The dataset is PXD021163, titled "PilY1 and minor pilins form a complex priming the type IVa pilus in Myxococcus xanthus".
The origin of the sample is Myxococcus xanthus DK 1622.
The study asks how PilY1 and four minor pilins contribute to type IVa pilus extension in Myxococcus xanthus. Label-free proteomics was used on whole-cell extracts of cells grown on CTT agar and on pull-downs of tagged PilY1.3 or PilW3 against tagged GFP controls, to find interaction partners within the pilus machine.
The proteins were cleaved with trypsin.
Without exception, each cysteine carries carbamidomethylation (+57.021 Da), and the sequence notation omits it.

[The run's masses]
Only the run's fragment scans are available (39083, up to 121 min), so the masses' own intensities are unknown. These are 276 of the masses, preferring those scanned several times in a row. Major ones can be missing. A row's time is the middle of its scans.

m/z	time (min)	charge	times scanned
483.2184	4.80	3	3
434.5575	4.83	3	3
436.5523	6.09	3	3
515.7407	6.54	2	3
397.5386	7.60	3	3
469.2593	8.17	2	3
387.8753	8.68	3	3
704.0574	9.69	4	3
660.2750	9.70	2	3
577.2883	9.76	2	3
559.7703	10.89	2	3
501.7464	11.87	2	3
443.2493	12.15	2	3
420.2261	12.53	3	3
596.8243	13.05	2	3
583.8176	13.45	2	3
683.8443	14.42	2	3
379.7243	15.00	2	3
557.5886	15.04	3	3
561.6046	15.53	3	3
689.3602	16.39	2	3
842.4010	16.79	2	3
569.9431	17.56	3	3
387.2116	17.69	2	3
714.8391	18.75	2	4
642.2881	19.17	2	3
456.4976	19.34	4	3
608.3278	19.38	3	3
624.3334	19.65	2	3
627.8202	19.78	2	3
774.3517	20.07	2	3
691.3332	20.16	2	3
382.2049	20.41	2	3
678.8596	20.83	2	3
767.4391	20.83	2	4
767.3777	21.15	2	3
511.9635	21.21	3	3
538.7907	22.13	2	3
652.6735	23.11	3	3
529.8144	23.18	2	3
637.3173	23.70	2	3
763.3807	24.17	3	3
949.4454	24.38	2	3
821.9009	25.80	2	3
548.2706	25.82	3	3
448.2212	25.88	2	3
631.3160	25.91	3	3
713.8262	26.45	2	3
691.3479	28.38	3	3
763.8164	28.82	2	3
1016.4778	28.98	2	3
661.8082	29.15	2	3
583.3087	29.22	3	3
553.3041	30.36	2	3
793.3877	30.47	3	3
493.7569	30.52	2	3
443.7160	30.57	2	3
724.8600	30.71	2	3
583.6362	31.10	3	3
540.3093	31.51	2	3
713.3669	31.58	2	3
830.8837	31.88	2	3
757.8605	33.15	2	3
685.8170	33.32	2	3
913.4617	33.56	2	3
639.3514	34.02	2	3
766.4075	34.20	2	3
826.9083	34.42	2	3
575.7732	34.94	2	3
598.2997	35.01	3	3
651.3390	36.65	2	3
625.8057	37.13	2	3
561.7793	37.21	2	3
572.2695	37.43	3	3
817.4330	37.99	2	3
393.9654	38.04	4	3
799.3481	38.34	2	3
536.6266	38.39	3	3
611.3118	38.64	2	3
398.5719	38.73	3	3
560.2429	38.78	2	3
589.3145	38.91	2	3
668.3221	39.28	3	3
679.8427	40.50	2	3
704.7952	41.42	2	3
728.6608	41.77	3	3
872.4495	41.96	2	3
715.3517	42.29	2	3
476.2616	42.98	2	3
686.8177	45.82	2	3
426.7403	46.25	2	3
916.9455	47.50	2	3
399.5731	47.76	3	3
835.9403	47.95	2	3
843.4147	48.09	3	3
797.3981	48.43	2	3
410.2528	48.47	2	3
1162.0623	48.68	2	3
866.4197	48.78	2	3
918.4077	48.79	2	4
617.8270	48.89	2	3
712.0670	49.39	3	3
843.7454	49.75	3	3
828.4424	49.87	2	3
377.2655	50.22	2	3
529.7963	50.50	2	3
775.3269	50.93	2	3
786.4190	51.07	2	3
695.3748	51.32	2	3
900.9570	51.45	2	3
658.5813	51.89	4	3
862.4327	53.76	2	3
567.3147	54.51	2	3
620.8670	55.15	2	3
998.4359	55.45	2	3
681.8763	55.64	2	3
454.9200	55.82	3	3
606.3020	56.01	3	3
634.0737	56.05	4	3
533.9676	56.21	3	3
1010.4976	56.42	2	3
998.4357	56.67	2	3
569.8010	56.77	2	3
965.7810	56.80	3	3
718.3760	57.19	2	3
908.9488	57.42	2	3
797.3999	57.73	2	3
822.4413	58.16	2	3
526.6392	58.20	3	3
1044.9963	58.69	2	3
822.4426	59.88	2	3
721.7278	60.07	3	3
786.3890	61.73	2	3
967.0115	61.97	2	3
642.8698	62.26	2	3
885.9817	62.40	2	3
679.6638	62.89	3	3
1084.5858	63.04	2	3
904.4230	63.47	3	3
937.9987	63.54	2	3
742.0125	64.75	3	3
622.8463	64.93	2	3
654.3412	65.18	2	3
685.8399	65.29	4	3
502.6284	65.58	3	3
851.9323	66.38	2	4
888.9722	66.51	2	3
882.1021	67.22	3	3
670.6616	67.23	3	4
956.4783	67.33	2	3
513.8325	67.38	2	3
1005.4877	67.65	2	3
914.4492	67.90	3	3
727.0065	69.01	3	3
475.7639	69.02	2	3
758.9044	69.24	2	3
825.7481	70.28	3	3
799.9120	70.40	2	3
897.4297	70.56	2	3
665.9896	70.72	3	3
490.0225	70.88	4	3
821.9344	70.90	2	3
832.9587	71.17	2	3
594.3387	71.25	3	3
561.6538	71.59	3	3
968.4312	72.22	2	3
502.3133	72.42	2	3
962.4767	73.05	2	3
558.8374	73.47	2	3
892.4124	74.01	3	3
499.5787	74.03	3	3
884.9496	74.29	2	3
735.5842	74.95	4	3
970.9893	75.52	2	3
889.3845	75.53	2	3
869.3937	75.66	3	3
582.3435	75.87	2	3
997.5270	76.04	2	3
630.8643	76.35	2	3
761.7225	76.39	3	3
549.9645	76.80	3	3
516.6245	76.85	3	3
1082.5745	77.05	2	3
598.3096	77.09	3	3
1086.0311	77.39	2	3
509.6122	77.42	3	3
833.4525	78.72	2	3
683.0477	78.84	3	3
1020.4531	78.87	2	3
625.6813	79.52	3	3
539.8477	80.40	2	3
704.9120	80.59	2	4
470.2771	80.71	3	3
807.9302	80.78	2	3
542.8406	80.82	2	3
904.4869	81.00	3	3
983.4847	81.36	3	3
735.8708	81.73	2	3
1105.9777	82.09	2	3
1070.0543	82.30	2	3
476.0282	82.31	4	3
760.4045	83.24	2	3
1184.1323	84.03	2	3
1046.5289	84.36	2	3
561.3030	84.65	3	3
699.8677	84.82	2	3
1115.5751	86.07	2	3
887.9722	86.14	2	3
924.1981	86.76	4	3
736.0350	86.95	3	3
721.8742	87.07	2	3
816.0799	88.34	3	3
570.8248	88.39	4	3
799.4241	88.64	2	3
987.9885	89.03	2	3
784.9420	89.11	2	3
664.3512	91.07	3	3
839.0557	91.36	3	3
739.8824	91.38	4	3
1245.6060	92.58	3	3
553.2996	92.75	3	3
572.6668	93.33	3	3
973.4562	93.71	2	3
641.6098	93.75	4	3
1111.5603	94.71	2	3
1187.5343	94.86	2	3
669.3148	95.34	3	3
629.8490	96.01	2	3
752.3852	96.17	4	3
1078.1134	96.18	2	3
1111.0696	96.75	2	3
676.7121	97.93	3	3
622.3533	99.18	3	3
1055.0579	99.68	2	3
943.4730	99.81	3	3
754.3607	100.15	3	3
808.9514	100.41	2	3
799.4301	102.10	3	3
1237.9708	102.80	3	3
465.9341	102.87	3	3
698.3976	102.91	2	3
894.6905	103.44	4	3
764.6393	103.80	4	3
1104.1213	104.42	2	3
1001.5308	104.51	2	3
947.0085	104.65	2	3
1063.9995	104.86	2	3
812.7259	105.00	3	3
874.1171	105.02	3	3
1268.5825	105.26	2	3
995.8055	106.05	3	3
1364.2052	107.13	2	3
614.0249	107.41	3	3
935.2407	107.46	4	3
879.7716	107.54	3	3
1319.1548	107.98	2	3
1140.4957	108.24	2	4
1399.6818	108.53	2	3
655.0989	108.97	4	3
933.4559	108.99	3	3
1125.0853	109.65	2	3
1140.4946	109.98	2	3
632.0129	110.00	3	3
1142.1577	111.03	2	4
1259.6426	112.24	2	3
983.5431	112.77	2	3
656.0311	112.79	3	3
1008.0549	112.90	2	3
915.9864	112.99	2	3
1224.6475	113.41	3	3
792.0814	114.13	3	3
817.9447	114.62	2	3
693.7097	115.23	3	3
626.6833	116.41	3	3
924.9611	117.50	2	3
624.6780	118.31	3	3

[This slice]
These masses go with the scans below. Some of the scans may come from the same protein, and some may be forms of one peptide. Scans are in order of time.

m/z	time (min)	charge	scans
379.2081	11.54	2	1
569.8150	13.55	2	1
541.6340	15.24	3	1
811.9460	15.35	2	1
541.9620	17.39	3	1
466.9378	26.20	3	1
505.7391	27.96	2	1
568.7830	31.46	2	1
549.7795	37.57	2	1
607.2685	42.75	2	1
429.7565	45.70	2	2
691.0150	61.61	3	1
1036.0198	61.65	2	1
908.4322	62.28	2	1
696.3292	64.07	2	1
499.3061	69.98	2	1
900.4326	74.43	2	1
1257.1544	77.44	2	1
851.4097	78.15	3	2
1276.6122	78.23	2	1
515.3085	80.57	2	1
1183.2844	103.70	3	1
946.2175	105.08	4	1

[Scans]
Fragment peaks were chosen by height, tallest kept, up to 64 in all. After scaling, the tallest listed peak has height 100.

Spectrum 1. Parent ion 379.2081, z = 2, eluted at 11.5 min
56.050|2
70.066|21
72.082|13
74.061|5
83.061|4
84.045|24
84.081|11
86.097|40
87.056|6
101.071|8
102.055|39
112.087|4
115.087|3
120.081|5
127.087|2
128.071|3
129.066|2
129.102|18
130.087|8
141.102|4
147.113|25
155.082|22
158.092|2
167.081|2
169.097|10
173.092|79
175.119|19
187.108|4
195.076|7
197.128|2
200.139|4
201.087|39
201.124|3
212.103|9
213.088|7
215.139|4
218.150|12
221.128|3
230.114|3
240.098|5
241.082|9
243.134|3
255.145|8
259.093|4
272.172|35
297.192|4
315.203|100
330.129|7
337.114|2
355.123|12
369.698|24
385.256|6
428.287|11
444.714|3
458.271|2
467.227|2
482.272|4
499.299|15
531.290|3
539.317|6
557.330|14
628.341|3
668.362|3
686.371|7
Proposed sequence: AEEIPAK, more likely than not; else AEELPAK, less likely
Protein: Pentapeptide repeat protein (MXAN_5913, Q1CZX3)
Ions assigned, taking the likeliest candidate:
70.066	P immonium
84.045	E-H2O immonium
84.081	K-NH3 immonium
86.097	L/I immonium
102.055	E immonium
129.102	y1-H2O
130.087	y1-NH3
141.102	internal PA-CO
147.113	y1
169.097	internal PA
173.092	a2
200.139	y2-H2O
201.087	b2
201.124	y2-NH3
215.139	internal EI-CO
218.150	y2
241.082	internal EE-H2O
243.134	internal EI
259.093	internal EE
297.192	y3-H2O
315.203	y3
330.129	b3
428.287	y4
539.317	y5-H2O
557.330	y5
668.362	y6-H2O
686.371	y6

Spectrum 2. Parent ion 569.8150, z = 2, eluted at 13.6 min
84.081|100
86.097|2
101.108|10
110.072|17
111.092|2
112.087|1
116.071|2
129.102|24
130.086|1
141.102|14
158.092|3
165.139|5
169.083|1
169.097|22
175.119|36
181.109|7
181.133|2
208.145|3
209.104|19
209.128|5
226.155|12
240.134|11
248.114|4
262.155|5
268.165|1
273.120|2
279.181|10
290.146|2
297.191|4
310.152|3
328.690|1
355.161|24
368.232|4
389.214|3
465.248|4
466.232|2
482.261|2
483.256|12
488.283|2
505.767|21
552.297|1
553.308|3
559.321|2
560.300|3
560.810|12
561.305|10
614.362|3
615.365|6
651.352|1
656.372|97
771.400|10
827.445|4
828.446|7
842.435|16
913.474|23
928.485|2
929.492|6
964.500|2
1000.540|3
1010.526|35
Proposed sequence: KPAADPAVVDR, almost certain
Protein: Pentapeptide repeat protein (MXAN_5913, Q1CZX3)
Ions assigned:
84.081	K-NH3 immonium
101.108	a1
112.087	R-NH3 immonium
141.102	internal PA-CO
158.092	y1-NH3
169.097	internal PA
175.119	y1
208.145	b2-H2O
209.128	b2-NH3
226.155	b2
240.134	internal PAA
268.165	internal PAV
273.120	y2-NH3
279.181	b3-H2O
290.146	y2
297.191	b3
328.690	y6++
355.161	internal PAAD
368.232	b4
389.214	y3
465.248	b5-H2O
466.232	b5-NH3
482.261	internal PAVVD
483.256	b5
488.283	y4
505.767	y10++
559.321	y5
560.810	precursor-H2O++
561.305	precursor-NH3++
651.352	b7
656.372	y6
771.400	y7
842.435	y8
913.474	y9
1010.526	y10

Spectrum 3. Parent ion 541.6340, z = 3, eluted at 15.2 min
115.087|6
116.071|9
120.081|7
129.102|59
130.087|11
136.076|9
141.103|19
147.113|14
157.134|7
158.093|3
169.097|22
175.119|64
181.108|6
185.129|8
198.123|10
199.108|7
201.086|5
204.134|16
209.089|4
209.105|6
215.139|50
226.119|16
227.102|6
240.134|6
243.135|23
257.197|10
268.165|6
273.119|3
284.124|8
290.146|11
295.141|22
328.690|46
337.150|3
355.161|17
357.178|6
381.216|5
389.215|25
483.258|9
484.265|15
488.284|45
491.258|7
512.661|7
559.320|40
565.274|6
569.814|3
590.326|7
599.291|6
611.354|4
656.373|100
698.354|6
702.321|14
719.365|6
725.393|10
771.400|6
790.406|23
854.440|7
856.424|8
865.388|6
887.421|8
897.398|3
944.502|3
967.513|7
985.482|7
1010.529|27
Against scan 2, this peptide measures about 484.26 Da heavier. Recurring here: scan 2's y2, y3, y4, y5, y6, y6++, y7 and y10. Moved by the same mass: that scan's b5 to 967.513 (b9 here).
Proposed sequence: LENKKPAADPAVVDR, almost certain
Protein: Pentapeptide repeat protein (MXAN_5913, Q1CZX3)
Ions assigned:
141.103	internal PA-CO
158.093	y1-NH3
169.097	internal PA
175.119	y1
215.139	a2
240.134	internal PAA
243.135	b2
257.197	internal KK
268.165	internal PAV
273.119	y2-NH3
284.124	internal ADP
290.146	y2
328.690	y6++
355.161	internal PAAD
357.178	b3
389.215	y3
484.265	b9++
488.284	y4
559.320	y5
569.814	y11++
656.373	y6
771.400	y7
967.513	b9
1010.529	y10

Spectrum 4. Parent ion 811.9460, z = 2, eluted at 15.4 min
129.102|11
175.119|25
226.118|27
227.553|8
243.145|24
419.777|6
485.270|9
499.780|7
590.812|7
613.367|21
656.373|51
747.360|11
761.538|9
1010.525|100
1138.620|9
Same neutral mass as scan 3, in a different charge state and at about the same time. Shared peaks include that scan's y1, y6 and y10.
Proposed sequence: LENKKPAADPAVVDR, highly likely
Protein: Pentapeptide repeat protein (MXAN_5913, Q1CZX3)
Ions assigned:
175.119	y1
243.145	internal NK
485.270	b4
613.367	b5
656.373	y6
1010.525	y10
1138.620	y11

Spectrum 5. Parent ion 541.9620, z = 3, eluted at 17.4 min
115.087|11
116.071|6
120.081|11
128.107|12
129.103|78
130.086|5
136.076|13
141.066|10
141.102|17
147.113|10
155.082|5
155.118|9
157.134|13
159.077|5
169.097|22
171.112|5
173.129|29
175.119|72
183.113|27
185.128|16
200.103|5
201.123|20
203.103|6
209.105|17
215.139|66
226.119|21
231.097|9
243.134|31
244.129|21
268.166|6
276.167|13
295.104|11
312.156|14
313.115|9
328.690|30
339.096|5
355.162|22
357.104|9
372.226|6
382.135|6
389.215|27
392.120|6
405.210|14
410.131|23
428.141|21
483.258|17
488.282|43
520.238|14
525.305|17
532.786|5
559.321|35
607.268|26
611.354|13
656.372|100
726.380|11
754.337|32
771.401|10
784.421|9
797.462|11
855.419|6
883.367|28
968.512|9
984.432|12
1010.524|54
Against scan 3, the neutral mass is about 0.98 Da heavier. Recurring here: scan 3's y1, y3, y4, y5, y6, y6++, y7 and y10. Shifted by that mass: scan 3's b9 to 968.512.
Proposed sequence: LEN[Deamidated]KKPAADPAVVDR, highly likely
Protein: Pentapeptide repeat protein (MXAN_5913, Q1CZX3)
Ions assigned:
175.119	y1
215.139	a2
243.134	b2
268.166	internal PAV
328.690	y6++
355.162	internal PAAD
372.226	internal N[Deamidated]KK
389.215	y3
488.282	y4
559.321	y5
656.372	y6
771.401	y7
968.512	b9
1010.524	y10

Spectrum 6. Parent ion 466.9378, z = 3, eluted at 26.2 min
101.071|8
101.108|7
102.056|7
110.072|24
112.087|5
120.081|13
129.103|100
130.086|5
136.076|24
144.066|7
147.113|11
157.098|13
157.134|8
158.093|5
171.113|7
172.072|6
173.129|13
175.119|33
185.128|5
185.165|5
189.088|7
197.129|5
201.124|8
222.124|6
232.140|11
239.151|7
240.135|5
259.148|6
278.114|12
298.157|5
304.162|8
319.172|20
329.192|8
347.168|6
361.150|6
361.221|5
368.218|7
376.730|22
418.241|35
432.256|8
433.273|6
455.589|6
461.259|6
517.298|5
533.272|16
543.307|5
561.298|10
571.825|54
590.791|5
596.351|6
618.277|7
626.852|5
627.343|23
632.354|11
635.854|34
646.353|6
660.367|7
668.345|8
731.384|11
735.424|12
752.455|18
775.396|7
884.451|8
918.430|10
Proposed sequence: KQGGYIPGIRPGR, almost certain
Protein: Protein translocase subunit SecY (secY, Q1D755)
Ions assigned:
101.071	Q immonium
101.108	a1
112.087	R-NH3 immonium
120.081	b2-H2O++
136.076	Y immonium
158.093	y1-NH3
175.119	y1
232.140	y2
239.151	b2-H2O
240.135	b2-NH3
278.114	internal GGY
329.192	y3
368.218	y7-NH3++
376.730	y7++
433.273	y8++
461.259	precursor-NH3+++
543.307	y10++
571.825	y11++
627.343	y12-NH3++
635.854	y12++
735.424	y7-NH3
752.455	y7

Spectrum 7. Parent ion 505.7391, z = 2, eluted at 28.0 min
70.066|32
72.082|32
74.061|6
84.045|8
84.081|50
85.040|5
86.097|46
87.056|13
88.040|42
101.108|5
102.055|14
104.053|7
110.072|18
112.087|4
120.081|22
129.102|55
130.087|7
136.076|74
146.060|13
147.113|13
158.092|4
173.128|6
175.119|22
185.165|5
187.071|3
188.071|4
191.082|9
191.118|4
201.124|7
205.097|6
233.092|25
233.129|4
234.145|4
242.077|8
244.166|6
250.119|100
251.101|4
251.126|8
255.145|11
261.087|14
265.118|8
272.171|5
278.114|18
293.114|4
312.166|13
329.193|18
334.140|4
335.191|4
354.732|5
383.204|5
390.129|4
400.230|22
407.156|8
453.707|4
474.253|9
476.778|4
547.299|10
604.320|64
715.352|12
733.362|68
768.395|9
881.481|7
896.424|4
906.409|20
Proposed sequence: NYEGFAGPR, almost certain
Protein: Protein translocase subunit SecY (secY, Q1D755)
Ions assigned:
70.066	P immonium
84.045	E-H2O immonium
87.056	a1
102.055	E immonium
112.087	R-NH3 immonium
120.081	F immonium
136.076	Y immonium
158.092	y1-NH3
175.119	y1
187.071	internal EG
205.097	internal GF
250.119	a2
255.145	y2-NH3
261.087	b2-NH3
265.118	internal YE-CO
272.171	y2
278.114	b2
293.114	internal YE
312.166	y3-NH3
329.193	y3
334.140	internal EGF
383.204	y4-NH3
390.129	b3-NH3
400.230	y4
407.156	b3
547.299	y5
604.320	y6
715.352	y7-H2O
733.362	y7
896.424	y8

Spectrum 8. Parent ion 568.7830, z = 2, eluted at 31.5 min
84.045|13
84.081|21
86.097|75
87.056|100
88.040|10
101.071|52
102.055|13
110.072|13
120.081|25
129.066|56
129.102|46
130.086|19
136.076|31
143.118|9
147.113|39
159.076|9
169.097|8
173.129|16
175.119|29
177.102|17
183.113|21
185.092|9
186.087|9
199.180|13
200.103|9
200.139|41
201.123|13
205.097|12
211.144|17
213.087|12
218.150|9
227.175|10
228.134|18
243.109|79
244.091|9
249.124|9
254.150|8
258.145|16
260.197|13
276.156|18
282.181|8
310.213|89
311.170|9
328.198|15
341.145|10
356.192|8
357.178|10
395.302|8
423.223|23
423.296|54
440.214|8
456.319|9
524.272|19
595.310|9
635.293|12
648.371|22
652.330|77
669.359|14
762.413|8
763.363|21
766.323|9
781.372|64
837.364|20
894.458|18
Proposed sequence: GANLEGATFEK, almost certain
Protein: Pentapeptide repeat protein (MXAN_5913, Q1CZX3)
Ions assigned:
84.045	E-H2O immonium
84.081	K-NH3 immonium
86.097	L/I immonium
87.056	N immonium
101.071	a2
102.055	E immonium
120.081	F immonium
129.066	b2
129.102	y1-H2O
130.086	y1-NH3
147.113	y1
186.087	internal AN
200.139	internal NL-CO
228.134	internal NL
243.109	b3
249.124	internal TF
258.145	y2-H2O
276.156	y2
328.198	a4
356.192	b4
357.178	internal NLE
423.223	y3
524.272	y4
595.310	y5
652.330	y6
763.363	y7-H2O
781.372	y7
894.458	y8

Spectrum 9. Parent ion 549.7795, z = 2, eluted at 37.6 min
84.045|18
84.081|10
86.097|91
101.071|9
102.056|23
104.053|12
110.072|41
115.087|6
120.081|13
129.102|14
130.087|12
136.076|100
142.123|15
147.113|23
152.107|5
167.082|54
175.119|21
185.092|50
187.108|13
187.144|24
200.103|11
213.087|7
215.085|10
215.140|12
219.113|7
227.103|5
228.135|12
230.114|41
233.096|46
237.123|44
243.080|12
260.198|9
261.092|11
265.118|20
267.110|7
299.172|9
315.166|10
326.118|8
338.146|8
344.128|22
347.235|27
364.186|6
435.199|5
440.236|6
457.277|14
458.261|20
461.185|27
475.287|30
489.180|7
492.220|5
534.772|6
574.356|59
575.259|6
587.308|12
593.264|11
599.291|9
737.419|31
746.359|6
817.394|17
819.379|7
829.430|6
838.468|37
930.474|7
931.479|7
Proposed sequence: EMTYVQSLK, almost certain
Protein: Pentapeptide repeat protein (MXAN_5913, Q1CZX3)
Ions assigned:
84.045	E-H2O immonium
84.081	K-NH3 immonium
86.097	L/I immonium
101.071	Q immonium
102.056	a1
104.053	M immonium
129.102	y1-H2O
130.087	y1-NH3
136.076	Y immonium
147.113	y1
228.135	internal VQ
233.096	a2
237.123	internal TY-CO
243.080	b2-H2O
260.198	y2
261.092	b2
265.118	internal TY
315.166	internal VQS
344.128	b3-H2O
364.186	internal TYV
457.277	y4-H2O
458.261	y4-NH3
475.287	y4
574.356	y5
737.419	y6
838.468	y7

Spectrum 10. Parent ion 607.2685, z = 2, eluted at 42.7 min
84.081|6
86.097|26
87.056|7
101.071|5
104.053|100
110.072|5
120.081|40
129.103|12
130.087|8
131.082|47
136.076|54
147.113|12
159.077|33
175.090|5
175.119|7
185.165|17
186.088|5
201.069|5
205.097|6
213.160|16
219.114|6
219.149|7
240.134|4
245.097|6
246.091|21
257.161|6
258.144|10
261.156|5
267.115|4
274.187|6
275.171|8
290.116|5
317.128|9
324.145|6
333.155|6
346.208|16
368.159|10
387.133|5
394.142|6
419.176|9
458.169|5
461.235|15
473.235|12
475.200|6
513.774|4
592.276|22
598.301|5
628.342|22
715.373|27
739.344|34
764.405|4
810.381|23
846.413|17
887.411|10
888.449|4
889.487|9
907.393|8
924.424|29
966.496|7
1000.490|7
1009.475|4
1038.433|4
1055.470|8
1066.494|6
Proposed sequence: SAMNAFMDAQK, almost certain
Protein: Protein translocase subunit SecY (secY, Q1D755)
Ions assigned:
84.081	K-NH3 immonium
87.056	N immonium
101.071	Q immonium
104.053	M immonium
120.081	F immonium
129.103	y1-H2O
130.087	y1-NH3
131.082	a2
147.113	y1
159.077	b2
186.088	internal NA
219.114	internal AF
246.091	internal MN
257.161	y2-H2O
258.144	y2-NH3
275.171	y2
290.116	b3
317.128	internal AMN
333.155	internal NAF
346.208	y3
387.133	b4-NH3
394.142	internal FMD
458.169	b5-NH3
461.235	y4
475.200	b5
592.276	y5
739.344	y6
810.381	y7
907.393	y8-NH3
924.424	y8
1038.433	y9-NH3
1055.470	y9

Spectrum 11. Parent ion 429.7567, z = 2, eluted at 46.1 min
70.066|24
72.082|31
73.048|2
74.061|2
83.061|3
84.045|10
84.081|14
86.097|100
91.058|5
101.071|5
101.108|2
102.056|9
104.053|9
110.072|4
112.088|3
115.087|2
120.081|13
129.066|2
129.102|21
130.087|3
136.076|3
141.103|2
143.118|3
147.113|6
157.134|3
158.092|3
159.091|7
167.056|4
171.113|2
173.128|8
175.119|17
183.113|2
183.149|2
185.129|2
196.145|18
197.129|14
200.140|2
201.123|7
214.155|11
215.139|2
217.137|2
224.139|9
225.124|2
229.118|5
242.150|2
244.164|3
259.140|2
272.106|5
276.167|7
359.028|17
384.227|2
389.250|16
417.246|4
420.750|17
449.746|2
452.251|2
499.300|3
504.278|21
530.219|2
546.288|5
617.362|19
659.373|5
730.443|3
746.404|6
Proposed sequence: QLLDLTR, almost certain
Protein: Protein translocase subunit SecY (secY, Q1D755)
Ions assigned:
74.061	T immonium
84.045	Q-NH3 immonium
86.097	L/I immonium
101.071	a1
112.088	R-NH3 immonium
158.092	y1-NH3
175.119	y1
197.129	internal LT-H2O
201.123	internal LD-CO
214.155	a2
215.139	internal LT
224.139	b2-H2O
225.124	b2-NH3
229.118	internal LD
242.150	b2
259.140	y2-NH3
276.167	y2
389.250	y3
420.750	precursor-H2O++
452.251	b4-H2O
504.278	y4
617.362	y5
730.443	y6

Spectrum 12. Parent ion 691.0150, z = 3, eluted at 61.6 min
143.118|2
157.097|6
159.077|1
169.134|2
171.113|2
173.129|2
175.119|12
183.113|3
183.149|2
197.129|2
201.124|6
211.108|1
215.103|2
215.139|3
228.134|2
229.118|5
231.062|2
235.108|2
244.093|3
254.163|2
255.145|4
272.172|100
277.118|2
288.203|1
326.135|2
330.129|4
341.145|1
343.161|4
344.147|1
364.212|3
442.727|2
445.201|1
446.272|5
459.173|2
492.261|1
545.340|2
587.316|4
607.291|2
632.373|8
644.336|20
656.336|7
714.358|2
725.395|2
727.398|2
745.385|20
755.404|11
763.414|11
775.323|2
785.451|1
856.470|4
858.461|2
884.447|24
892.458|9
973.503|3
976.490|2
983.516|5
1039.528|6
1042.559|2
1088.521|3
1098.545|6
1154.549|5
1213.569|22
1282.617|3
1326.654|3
Proposed sequence: GALREEVEVDDLTGSIDPR, almost certain
Protein: Pentapeptide repeat protein (MXAN_5913, Q1CZX3)
Ions assigned:
159.077	internal TG
173.129	internal SI-CO
175.119	y1
183.113	internal SI-H2O
197.129	internal LT-H2O
201.124	internal SI
211.108	internal EV-H2O
215.103	internal VD
215.139	internal LT
229.118	internal EV
231.062	internal DD
254.163	y2-H2O
255.145	y2-NH3
272.172	y2
326.135	internal EVD-H2O
330.129	internal VDD
344.147	internal EVD
442.727	b8++
459.173	internal EVDD
492.261	b9++
587.316	y5
607.291	b11++
644.336	y6
656.336	b6
714.358	b13++
745.385	y7
755.404	b7
858.461	y8
884.447	b8
973.503	y9
983.516	b9
1088.521	y10
1098.545	b10
1213.569	b11
1326.654	b12

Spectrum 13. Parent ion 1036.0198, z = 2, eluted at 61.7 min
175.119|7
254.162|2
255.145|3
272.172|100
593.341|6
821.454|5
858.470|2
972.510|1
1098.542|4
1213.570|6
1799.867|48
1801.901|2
The same neutral mass as scan 12, at another charge and at about the same time. Recurring here: that scan's b10, b11, y1, y2 and y8.
Proposed sequence: GALREEVEVDDLTGSIDPR, about even
Protein: Pentapeptide repeat protein (MXAN_5913, Q1CZX3), if the peptide is right
Ions assigned:
175.119	y1
254.162	y2-H2O
255.145	y2-NH3
272.172	y2
858.470	y8
1098.542	b10
1213.570	b11
1799.867	b17

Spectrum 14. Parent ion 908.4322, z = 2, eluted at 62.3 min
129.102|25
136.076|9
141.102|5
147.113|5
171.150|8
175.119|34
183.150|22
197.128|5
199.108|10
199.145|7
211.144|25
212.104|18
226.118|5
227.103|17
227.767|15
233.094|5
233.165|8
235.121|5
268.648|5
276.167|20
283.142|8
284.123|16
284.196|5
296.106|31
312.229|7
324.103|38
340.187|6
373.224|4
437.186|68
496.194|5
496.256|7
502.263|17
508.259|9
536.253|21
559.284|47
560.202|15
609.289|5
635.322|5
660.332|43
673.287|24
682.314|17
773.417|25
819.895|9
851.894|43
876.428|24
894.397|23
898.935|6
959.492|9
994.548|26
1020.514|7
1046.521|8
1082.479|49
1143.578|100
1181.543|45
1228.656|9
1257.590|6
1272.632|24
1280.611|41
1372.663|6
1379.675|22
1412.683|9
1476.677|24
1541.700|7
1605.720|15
Proposed sequence: LPEGM[Oxidation]EPSWLTGPETR, almost certain
Protein: Pentapeptide repeat protein (MXAN_5913, Q1CZX3)
Ions assigned:
175.119	y1
183.150	a2
199.108	internal PE-CO
211.144	b2
227.103	internal PE
276.167	y2
284.123	internal PEG
340.187	b3
502.263	y4
559.284	y5
560.202	internal PEGM[Oxidation]E
609.289	b6-CH4SO
660.332	y6
673.287	b6
773.417	y7
819.895	y15-CH4SO++
851.894	y15++
959.492	y8
1046.521	y9
1143.578	y10
1257.590	b11
1272.632	y11
1412.683	y13-CH4SO
1476.677	y13
1605.720	y14
Looks chimeric with: NPAAQEAPSEQVAEAPHPPGTPAWLR [z=3] - b2 212.104, b3 283.142, b7 682.314, y9 994.548, y11 1228.656

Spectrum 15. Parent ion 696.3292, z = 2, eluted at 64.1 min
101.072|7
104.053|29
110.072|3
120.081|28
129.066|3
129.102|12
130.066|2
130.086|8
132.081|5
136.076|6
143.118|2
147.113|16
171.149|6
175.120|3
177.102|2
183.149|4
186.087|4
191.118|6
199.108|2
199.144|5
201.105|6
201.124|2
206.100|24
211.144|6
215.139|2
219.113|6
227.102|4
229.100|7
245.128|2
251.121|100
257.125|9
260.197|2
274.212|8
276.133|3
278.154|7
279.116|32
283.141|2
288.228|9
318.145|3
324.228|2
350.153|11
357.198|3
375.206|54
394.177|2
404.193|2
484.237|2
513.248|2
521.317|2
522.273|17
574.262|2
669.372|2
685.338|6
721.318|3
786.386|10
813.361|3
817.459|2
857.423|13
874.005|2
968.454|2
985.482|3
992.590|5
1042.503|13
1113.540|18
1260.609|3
Proposed sequence: MFAGQATYFPMK, almost certain
Protein: Protein translocase subunit SecY (secY, Q1D755)
Ions assigned:
101.072	Q immonium
104.053	M immonium
120.081	F immonium
129.066	internal AG
129.102	y1-H2O
130.086	y1-NH3
136.076	Y immonium
147.113	y1
186.087	internal GQ
191.118	internal FA-CO
201.105	internal PM-CO
219.113	internal FA
229.100	internal PM
245.128	internal FP
251.121	a2
257.125	internal AGQ
276.133	internal FAG
278.154	y2
279.116	b2
350.153	b3
357.198	y3-H2O
375.206	y3
404.193	internal FAGQ
484.237	y8-H2O++
522.273	y4
685.338	y5
786.386	y6
857.423	y7
968.454	y8-NH3
985.482	y8
1042.503	y9
1113.540	y10
1260.609	y11

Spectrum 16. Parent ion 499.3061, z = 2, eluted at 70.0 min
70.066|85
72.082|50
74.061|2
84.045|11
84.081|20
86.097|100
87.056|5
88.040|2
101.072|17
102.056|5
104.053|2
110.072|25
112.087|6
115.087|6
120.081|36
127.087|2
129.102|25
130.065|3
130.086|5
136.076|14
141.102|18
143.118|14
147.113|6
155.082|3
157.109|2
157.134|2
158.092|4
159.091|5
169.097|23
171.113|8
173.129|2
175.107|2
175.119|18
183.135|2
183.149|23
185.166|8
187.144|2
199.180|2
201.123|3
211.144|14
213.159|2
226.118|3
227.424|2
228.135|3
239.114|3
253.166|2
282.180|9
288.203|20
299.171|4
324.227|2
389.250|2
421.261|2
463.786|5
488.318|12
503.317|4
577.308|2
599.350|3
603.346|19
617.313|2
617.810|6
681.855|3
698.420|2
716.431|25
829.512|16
Proposed sequence: APLLDVLTR, almost certain
Protein: Uncharacterized protein (MXAN_0410, Q1DF92)
Ions assigned:
70.066	P immonium
72.082	V immonium
74.061	T immonium
86.097	L/I immonium
88.040	D immonium
112.087	R-NH3 immonium
141.102	a2
157.109	y1-H2O
158.092	y1-NH3
169.097	b2
175.119	y1
183.149	internal PL-CO
185.166	internal VL-CO
211.144	internal PL
213.159	internal VL
282.180	b3
324.227	internal PLL
389.250	y3
463.786	y8++
488.318	y4
603.346	y5
698.420	y6-H2O
716.431	y6
829.512	y7

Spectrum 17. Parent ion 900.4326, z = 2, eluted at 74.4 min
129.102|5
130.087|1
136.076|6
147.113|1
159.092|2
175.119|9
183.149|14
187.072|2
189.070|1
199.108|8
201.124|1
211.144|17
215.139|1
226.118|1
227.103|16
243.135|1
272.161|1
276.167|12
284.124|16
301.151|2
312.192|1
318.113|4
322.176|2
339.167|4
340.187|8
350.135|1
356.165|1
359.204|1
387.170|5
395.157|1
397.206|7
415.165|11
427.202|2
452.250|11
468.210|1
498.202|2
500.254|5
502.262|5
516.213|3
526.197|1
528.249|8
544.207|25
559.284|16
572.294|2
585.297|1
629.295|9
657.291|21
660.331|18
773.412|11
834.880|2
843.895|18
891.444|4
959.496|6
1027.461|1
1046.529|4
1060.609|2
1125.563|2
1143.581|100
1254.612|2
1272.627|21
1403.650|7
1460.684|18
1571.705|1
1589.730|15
Against scan 14, the neutral mass is about 16.00 Da lighter. Recurring here: scan 14's y4, y5, y6, y7, y8, y9, y10 and y11. Shifted by that mass, divided by the ion's charge: that scan's b6 to 657.291, y13 to 1460.684, y14 to 1589.730, y15++ to 843.895.
Proposed sequence: LPEGMEPSWLTGPETR, almost certain
Protein: Pentapeptide repeat protein (MXAN_5913, Q1CZX3)
Ions assigned:
159.092	W immonium
175.119	y1
183.149	a2
187.072	internal EG
189.070	internal GM
199.108	internal PE-CO
211.144	b2
215.139	internal LT
227.103	internal PE
272.161	internal LTG
276.167	y2
284.124	internal PEG
312.192	a3
318.113	internal EGM
322.176	b3-H2O
340.187	b3
397.206	b4
415.165	internal PEGM
500.254	a5
502.262	y4
528.249	b5
544.207	internal PEGME
559.284	y5
572.294	y10++
629.295	a6
657.291	b6
660.331	y6
773.412	y7
843.895	y15++
959.496	y8
1027.461	b9
1046.529	y9
1125.563	y10-H2O
1143.581	y10
1254.612	y11-H2O
1272.627	y11
1460.684	y13
1571.705	y14-H2O
1589.730	y14

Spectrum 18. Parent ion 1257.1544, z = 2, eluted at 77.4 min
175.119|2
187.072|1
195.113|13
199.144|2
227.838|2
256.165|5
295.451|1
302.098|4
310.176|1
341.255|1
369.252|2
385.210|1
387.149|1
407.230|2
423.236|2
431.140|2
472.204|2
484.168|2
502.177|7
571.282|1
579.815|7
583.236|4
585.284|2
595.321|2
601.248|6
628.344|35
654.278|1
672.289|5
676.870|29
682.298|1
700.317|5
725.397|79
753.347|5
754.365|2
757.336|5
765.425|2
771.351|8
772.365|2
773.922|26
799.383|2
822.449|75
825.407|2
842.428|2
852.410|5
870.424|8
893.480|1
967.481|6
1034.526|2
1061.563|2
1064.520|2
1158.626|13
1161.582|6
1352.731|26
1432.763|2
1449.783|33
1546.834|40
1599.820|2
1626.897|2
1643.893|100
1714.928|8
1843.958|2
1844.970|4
Proposed sequence: VVGLDGEEAPPPPPPPAQGITAFTR, almost certain
Protein: Pentapeptide repeat protein (MXAN_5913, Q1CZX3)
Ions assigned:
175.119	y1
187.072	internal GE
195.113	internal PP
199.144	b2
256.165	b3
302.098	internal DGE
341.255	a4
369.252	b4
385.210	internal VGLD
387.149	internal GEEA
423.236	y3
431.140	internal DGEE
595.321	y5
628.344	y12++
676.870	y13++
725.397	y14++
765.425	y7
773.922	y15++
799.383	b8
822.449	y16++
842.428	a9
852.410	b9-H2O
870.424	b9
893.480	y8
967.481	b10
1061.563	y10
1064.520	b11
1158.626	y11
1161.582	b12
1352.731	y13
1432.763	y14-NH3
1449.783	y14
1546.834	y15
1643.893	y16
1714.928	y17
1843.958	y18
1844.970	y18 M+1

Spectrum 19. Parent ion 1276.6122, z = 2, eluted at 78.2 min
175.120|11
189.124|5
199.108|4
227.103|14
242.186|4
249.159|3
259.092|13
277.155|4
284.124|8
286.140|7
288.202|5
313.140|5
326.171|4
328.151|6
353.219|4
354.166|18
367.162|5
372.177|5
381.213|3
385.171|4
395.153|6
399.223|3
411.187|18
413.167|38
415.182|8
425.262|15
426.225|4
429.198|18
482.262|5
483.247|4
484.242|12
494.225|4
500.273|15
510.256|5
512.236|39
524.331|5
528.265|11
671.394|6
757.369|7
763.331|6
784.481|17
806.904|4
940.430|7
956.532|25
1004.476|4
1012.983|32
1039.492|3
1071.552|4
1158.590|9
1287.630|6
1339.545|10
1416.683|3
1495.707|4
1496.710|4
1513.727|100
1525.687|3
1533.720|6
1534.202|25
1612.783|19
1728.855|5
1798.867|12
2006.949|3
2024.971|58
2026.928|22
Proposed sequence: EELGVPEGEVPEESDGDLFVHLR, almost certain
Protein: Pentapeptide repeat protein (MXAN_5913, Q1CZX3)
Ions assigned:
175.120	y1
199.108	internal PE-CO
227.103	internal PE
259.092	b2
284.124	internal PEG
286.140	internal GEV
288.202	y2
326.171	internal VPE
354.166	b3-H2O
372.177	b3
399.223	internal ELGV
411.187	b4-H2O
413.167	internal PEGE
415.182	internal EGEV
425.262	y3
429.198	b4
500.273	a5
510.256	b5-H2O
512.236	internal PEGEV
524.331	y4
528.265	b5
671.394	y5
757.369	y13++
784.481	y6
806.904	y14++
940.430	b9
956.532	y8
1004.476	y18-NH3++
1012.983	y18++
1039.492	b10
1071.552	y9
1158.590	y10
1287.630	y11
1416.683	y12
1495.707	y13-H2O
1496.710	y13-NH3
1513.727	y13
1612.783	y14
1798.867	y16
2006.949	y18-H2O
2024.971	y18

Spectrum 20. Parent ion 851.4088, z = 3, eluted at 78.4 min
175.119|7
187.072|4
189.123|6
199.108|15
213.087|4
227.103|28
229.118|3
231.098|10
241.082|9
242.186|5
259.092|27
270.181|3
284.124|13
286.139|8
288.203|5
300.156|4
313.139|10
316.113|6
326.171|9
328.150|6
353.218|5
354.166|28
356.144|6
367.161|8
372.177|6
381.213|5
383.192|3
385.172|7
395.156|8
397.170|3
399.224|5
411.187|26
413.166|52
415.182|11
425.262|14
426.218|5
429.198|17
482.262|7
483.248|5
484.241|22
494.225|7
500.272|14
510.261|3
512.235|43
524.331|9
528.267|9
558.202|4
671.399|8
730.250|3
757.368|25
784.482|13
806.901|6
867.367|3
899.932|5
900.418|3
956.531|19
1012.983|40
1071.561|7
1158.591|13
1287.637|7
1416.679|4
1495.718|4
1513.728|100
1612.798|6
Same neutral mass as scan 19, in a different charge state and at about the same time. The peaks in common include scan 19's y10, y11, y12, y13, y13++, y14, y14++ and y18++.
Proposed sequence: EELGVPEGEVPEESDGDLFVHLR, almost certain
Protein: Pentapeptide repeat protein (MXAN_5913, Q1CZX3)
Ions assigned:
175.119	y1
187.072	internal EG
199.108	internal PE-CO
227.103	internal PE
229.118	internal EV
231.098	a2
241.082	b2-H2O
259.092	b2
270.181	internal LGV
284.124	internal PEG
286.139	internal GEV
288.203	y2
300.156	internal ELG
316.113	internal EGE
326.171	internal VPE
354.166	b3-H2O
356.144	internal PEE
372.177	b3
383.192	internal GVPE
399.224	internal ELGV
411.187	b4-H2O
413.166	internal PEGE
415.182	internal EGEV
425.262	y3
429.198	b4
500.272	a5
510.261	b5-H2O
512.235	internal PEGEV
524.331	y4
528.267	b5
558.202	internal PEESD
671.399	y5
757.368	y13++
784.482	y6
806.901	y14++
899.932	y16++
956.531	y8
1012.983	y18++
1071.561	y9
1158.591	y10
1287.637	y11
1416.679	y12
1495.718	y13-H2O
1513.728	y13
1612.798	y14

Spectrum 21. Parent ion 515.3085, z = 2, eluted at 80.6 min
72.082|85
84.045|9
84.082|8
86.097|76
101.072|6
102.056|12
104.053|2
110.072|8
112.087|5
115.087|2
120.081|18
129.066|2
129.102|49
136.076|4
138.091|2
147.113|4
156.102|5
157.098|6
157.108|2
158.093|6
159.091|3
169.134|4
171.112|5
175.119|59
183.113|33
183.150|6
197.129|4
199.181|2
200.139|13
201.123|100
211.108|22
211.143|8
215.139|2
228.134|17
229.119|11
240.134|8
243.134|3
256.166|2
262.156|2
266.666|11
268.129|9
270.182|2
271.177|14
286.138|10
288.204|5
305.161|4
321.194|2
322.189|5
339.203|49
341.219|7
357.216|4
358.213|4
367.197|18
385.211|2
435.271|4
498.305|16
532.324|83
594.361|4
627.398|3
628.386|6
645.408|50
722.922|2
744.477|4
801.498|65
Proposed sequence: EVGVLPLFR, almost certain
Protein: Pentapeptide repeat protein (MXAN_5913, Q1CZX3)
Ions assigned:
72.082	V immonium
84.045	E-H2O immonium
86.097	L/I immonium
102.056	a1
112.087	R-NH3 immonium
120.081	F immonium
129.102	internal VG-CO
157.098	internal VG
157.108	y1-H2O
158.093	y1-NH3
175.119	y1
183.150	internal LP-CO
201.123	a2
211.108	b2-H2O
211.143	internal LP
229.119	b2
256.166	internal VGV
266.666	y4++
268.129	b3-H2O
270.182	internal GVL
286.138	b3
305.161	y2-NH3
322.189	y2
357.216	a4
358.213	internal PLF
367.197	b4-H2O
385.211	b4
435.271	y3
532.324	y4
628.386	y5-NH3
645.408	y5
744.477	y6
801.498	y7

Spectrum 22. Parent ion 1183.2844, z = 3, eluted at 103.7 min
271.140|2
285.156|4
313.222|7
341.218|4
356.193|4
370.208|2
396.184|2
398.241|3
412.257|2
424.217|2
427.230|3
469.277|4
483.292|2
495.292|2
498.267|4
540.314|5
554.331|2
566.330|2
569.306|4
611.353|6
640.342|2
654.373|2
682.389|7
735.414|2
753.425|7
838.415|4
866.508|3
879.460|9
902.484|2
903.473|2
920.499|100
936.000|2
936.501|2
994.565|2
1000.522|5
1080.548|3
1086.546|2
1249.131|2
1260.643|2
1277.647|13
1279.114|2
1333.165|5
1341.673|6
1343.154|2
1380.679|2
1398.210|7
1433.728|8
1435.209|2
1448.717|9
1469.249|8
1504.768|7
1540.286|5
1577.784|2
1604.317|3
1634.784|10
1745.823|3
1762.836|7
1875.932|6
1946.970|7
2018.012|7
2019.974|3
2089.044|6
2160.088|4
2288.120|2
Proposed sequence: ALGVQAAAALQGEPVGDELPPFRPQDPPGSLFFR, highly likely
Protein: Pentapeptide repeat protein (MXAN_5913, Q1CZX3)
Ions assigned:
271.140	internal QAA
285.156	internal GVQ
313.222	a4
341.218	b4
356.193	internal GVQA
370.208	internal VQAA
398.241	internal LGVQ
469.277	b5
540.314	b6
611.353	b7
682.389	b8
735.414	b9-H2O
753.425	b9
866.508	b10
879.460	y15++
902.484	y8-H2O
903.473	y8-NH3
920.499	y8
936.000	y16++
936.501	y16++ M+1
994.565	b11
1000.522	y17++
1086.546	y19++
1249.131	y22++
1260.643	y11
1277.647	y23++
1333.165	y24-NH3++
1341.673	y24++
1398.210	y25++
1433.728	y26++
1469.249	y27++
1504.768	y28++
1540.286	b31++
1604.317	y30++

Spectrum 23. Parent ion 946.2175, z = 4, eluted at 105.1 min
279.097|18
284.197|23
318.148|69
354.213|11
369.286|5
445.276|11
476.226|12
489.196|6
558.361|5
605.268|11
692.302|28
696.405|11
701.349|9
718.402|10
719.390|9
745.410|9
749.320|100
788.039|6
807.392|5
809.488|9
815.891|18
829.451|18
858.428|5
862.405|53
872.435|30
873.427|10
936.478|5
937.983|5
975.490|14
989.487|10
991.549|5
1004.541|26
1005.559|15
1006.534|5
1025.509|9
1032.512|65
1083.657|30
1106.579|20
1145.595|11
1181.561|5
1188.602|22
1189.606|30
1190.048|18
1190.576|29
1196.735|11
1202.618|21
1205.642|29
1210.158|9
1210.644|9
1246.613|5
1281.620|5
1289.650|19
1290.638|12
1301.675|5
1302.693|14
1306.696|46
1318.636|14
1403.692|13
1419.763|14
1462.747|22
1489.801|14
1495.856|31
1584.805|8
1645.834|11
Proposed sequence: KSGQVATDHTGATFTQLFSANTDLSGLGLIGSEWDR at M+1, highly likely
Protein: Pentapeptide repeat protein (MXAN_5913, Q1CZX3)
Ions assigned:
284.197	internal LGL
476.226	y3
605.268	y4
692.302	y5
701.349	b14++
749.320	y6
807.392	b16-NH3++
815.891	b16++
862.405	y7
872.435	b17++
975.490	y8
989.487	b19++
1025.509	b10
1032.512	y9
1145.595	y10
1181.561	b23-NH3++
1202.618	y11
1246.613	b24++
1281.620	b25-NH3++
1289.650	y12
1318.636	b26++
1403.692	b28++

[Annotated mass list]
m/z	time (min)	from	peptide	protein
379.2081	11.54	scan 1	AEEIPAK (I or L uncertain)	Pentapeptide repeat protein (Q1CZX3)
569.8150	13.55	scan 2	KPAADPAVVDR	Pentapeptide repeat protein (Q1CZX3)
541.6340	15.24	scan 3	LENKKPAADPAVVDR	Pentapeptide repeat protein (Q1CZX3)
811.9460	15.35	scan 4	LENKKPAADPAVVDR	Pentapeptide repeat protein (Q1CZX3)
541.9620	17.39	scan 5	LEN[Deamidated]KKPAADPAVVDR	Pentapeptide repeat protein (Q1CZX3)
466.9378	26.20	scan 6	KQGGYIPGIRPGR	secY
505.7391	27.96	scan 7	NYEGFAGPR	secY
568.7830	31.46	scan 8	GANLEGATFEK	Pentapeptide repeat protein (Q1CZX3)
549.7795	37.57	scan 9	EMTYVQSLK	Pentapeptide repeat protein (Q1CZX3)
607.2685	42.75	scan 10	SAMNAFMDAQK	secY
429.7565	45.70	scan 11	QLLDLTR	secY
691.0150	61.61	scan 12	GALREEVEVDDLTGSIDPR	Pentapeptide repeat protein (Q1CZX3)
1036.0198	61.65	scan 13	GALREEVEVDDLTGSIDPR (uncertain)	Pentapeptide repeat protein (Q1CZX3), if the peptide is right
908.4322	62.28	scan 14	LPEGM[Oxidation]EPSWLTGPETR	Pentapeptide repeat protein (Q1CZX3)
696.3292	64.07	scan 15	MFAGQATYFPMK	secY
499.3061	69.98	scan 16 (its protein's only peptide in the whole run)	APLLDVLTR	Uncharacterized protein (Q1DF92) (rests on one peptide)
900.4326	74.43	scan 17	LPEGMEPSWLTGPETR	Pentapeptide repeat protein (Q1CZX3)
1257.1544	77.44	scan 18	VVGLDGEEAPPPPPPPAQGITAFTR	Pentapeptide repeat protein (Q1CZX3)
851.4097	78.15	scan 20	EELGVPEGEVPEESDGDLFVHLR	Pentapeptide repeat protein (Q1CZX3)
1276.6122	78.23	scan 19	EELGVPEGEVPEESDGDLFVHLR	Pentapeptide repeat protein (Q1CZX3)
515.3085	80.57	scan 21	EVGVLPLFR	Pentapeptide repeat protein (Q1CZX3)
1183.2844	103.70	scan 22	ALGVQAAAALQGEPVGDELPPFRPQDPPGSLFFR	Pentapeptide repeat protein (Q1CZX3)
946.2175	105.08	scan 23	KSGQVATDHTGATFTQLFSANTDLSGLGLIGSEWDR at M+1	Pentapeptide repeat protein (Q1CZX3)

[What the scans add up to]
- Scans 1, 2, 3, 4, 5, 8, 9, 12, 14, 17, 18, 19, 20, 21, 22 and 23: 12 peptides of Pentapeptide repeat protein (MXAN_5913, Q1CZX3). These scans cover residues 37-72, 102-112, 139-163, 169-202, 246-260, 281-289, 298-316, 421-436, 442-457 and 464-486 of its 502 residues. Scan 13 may belong here too.
- Scans 6, 7, 10, 11 and 15: 5 peptides of Protein translocase subunit SecY (secY, Q1D755). These scans cover residues 43-53, 211-217, 263-274, 348-360 and 428-436 of its 448 residues.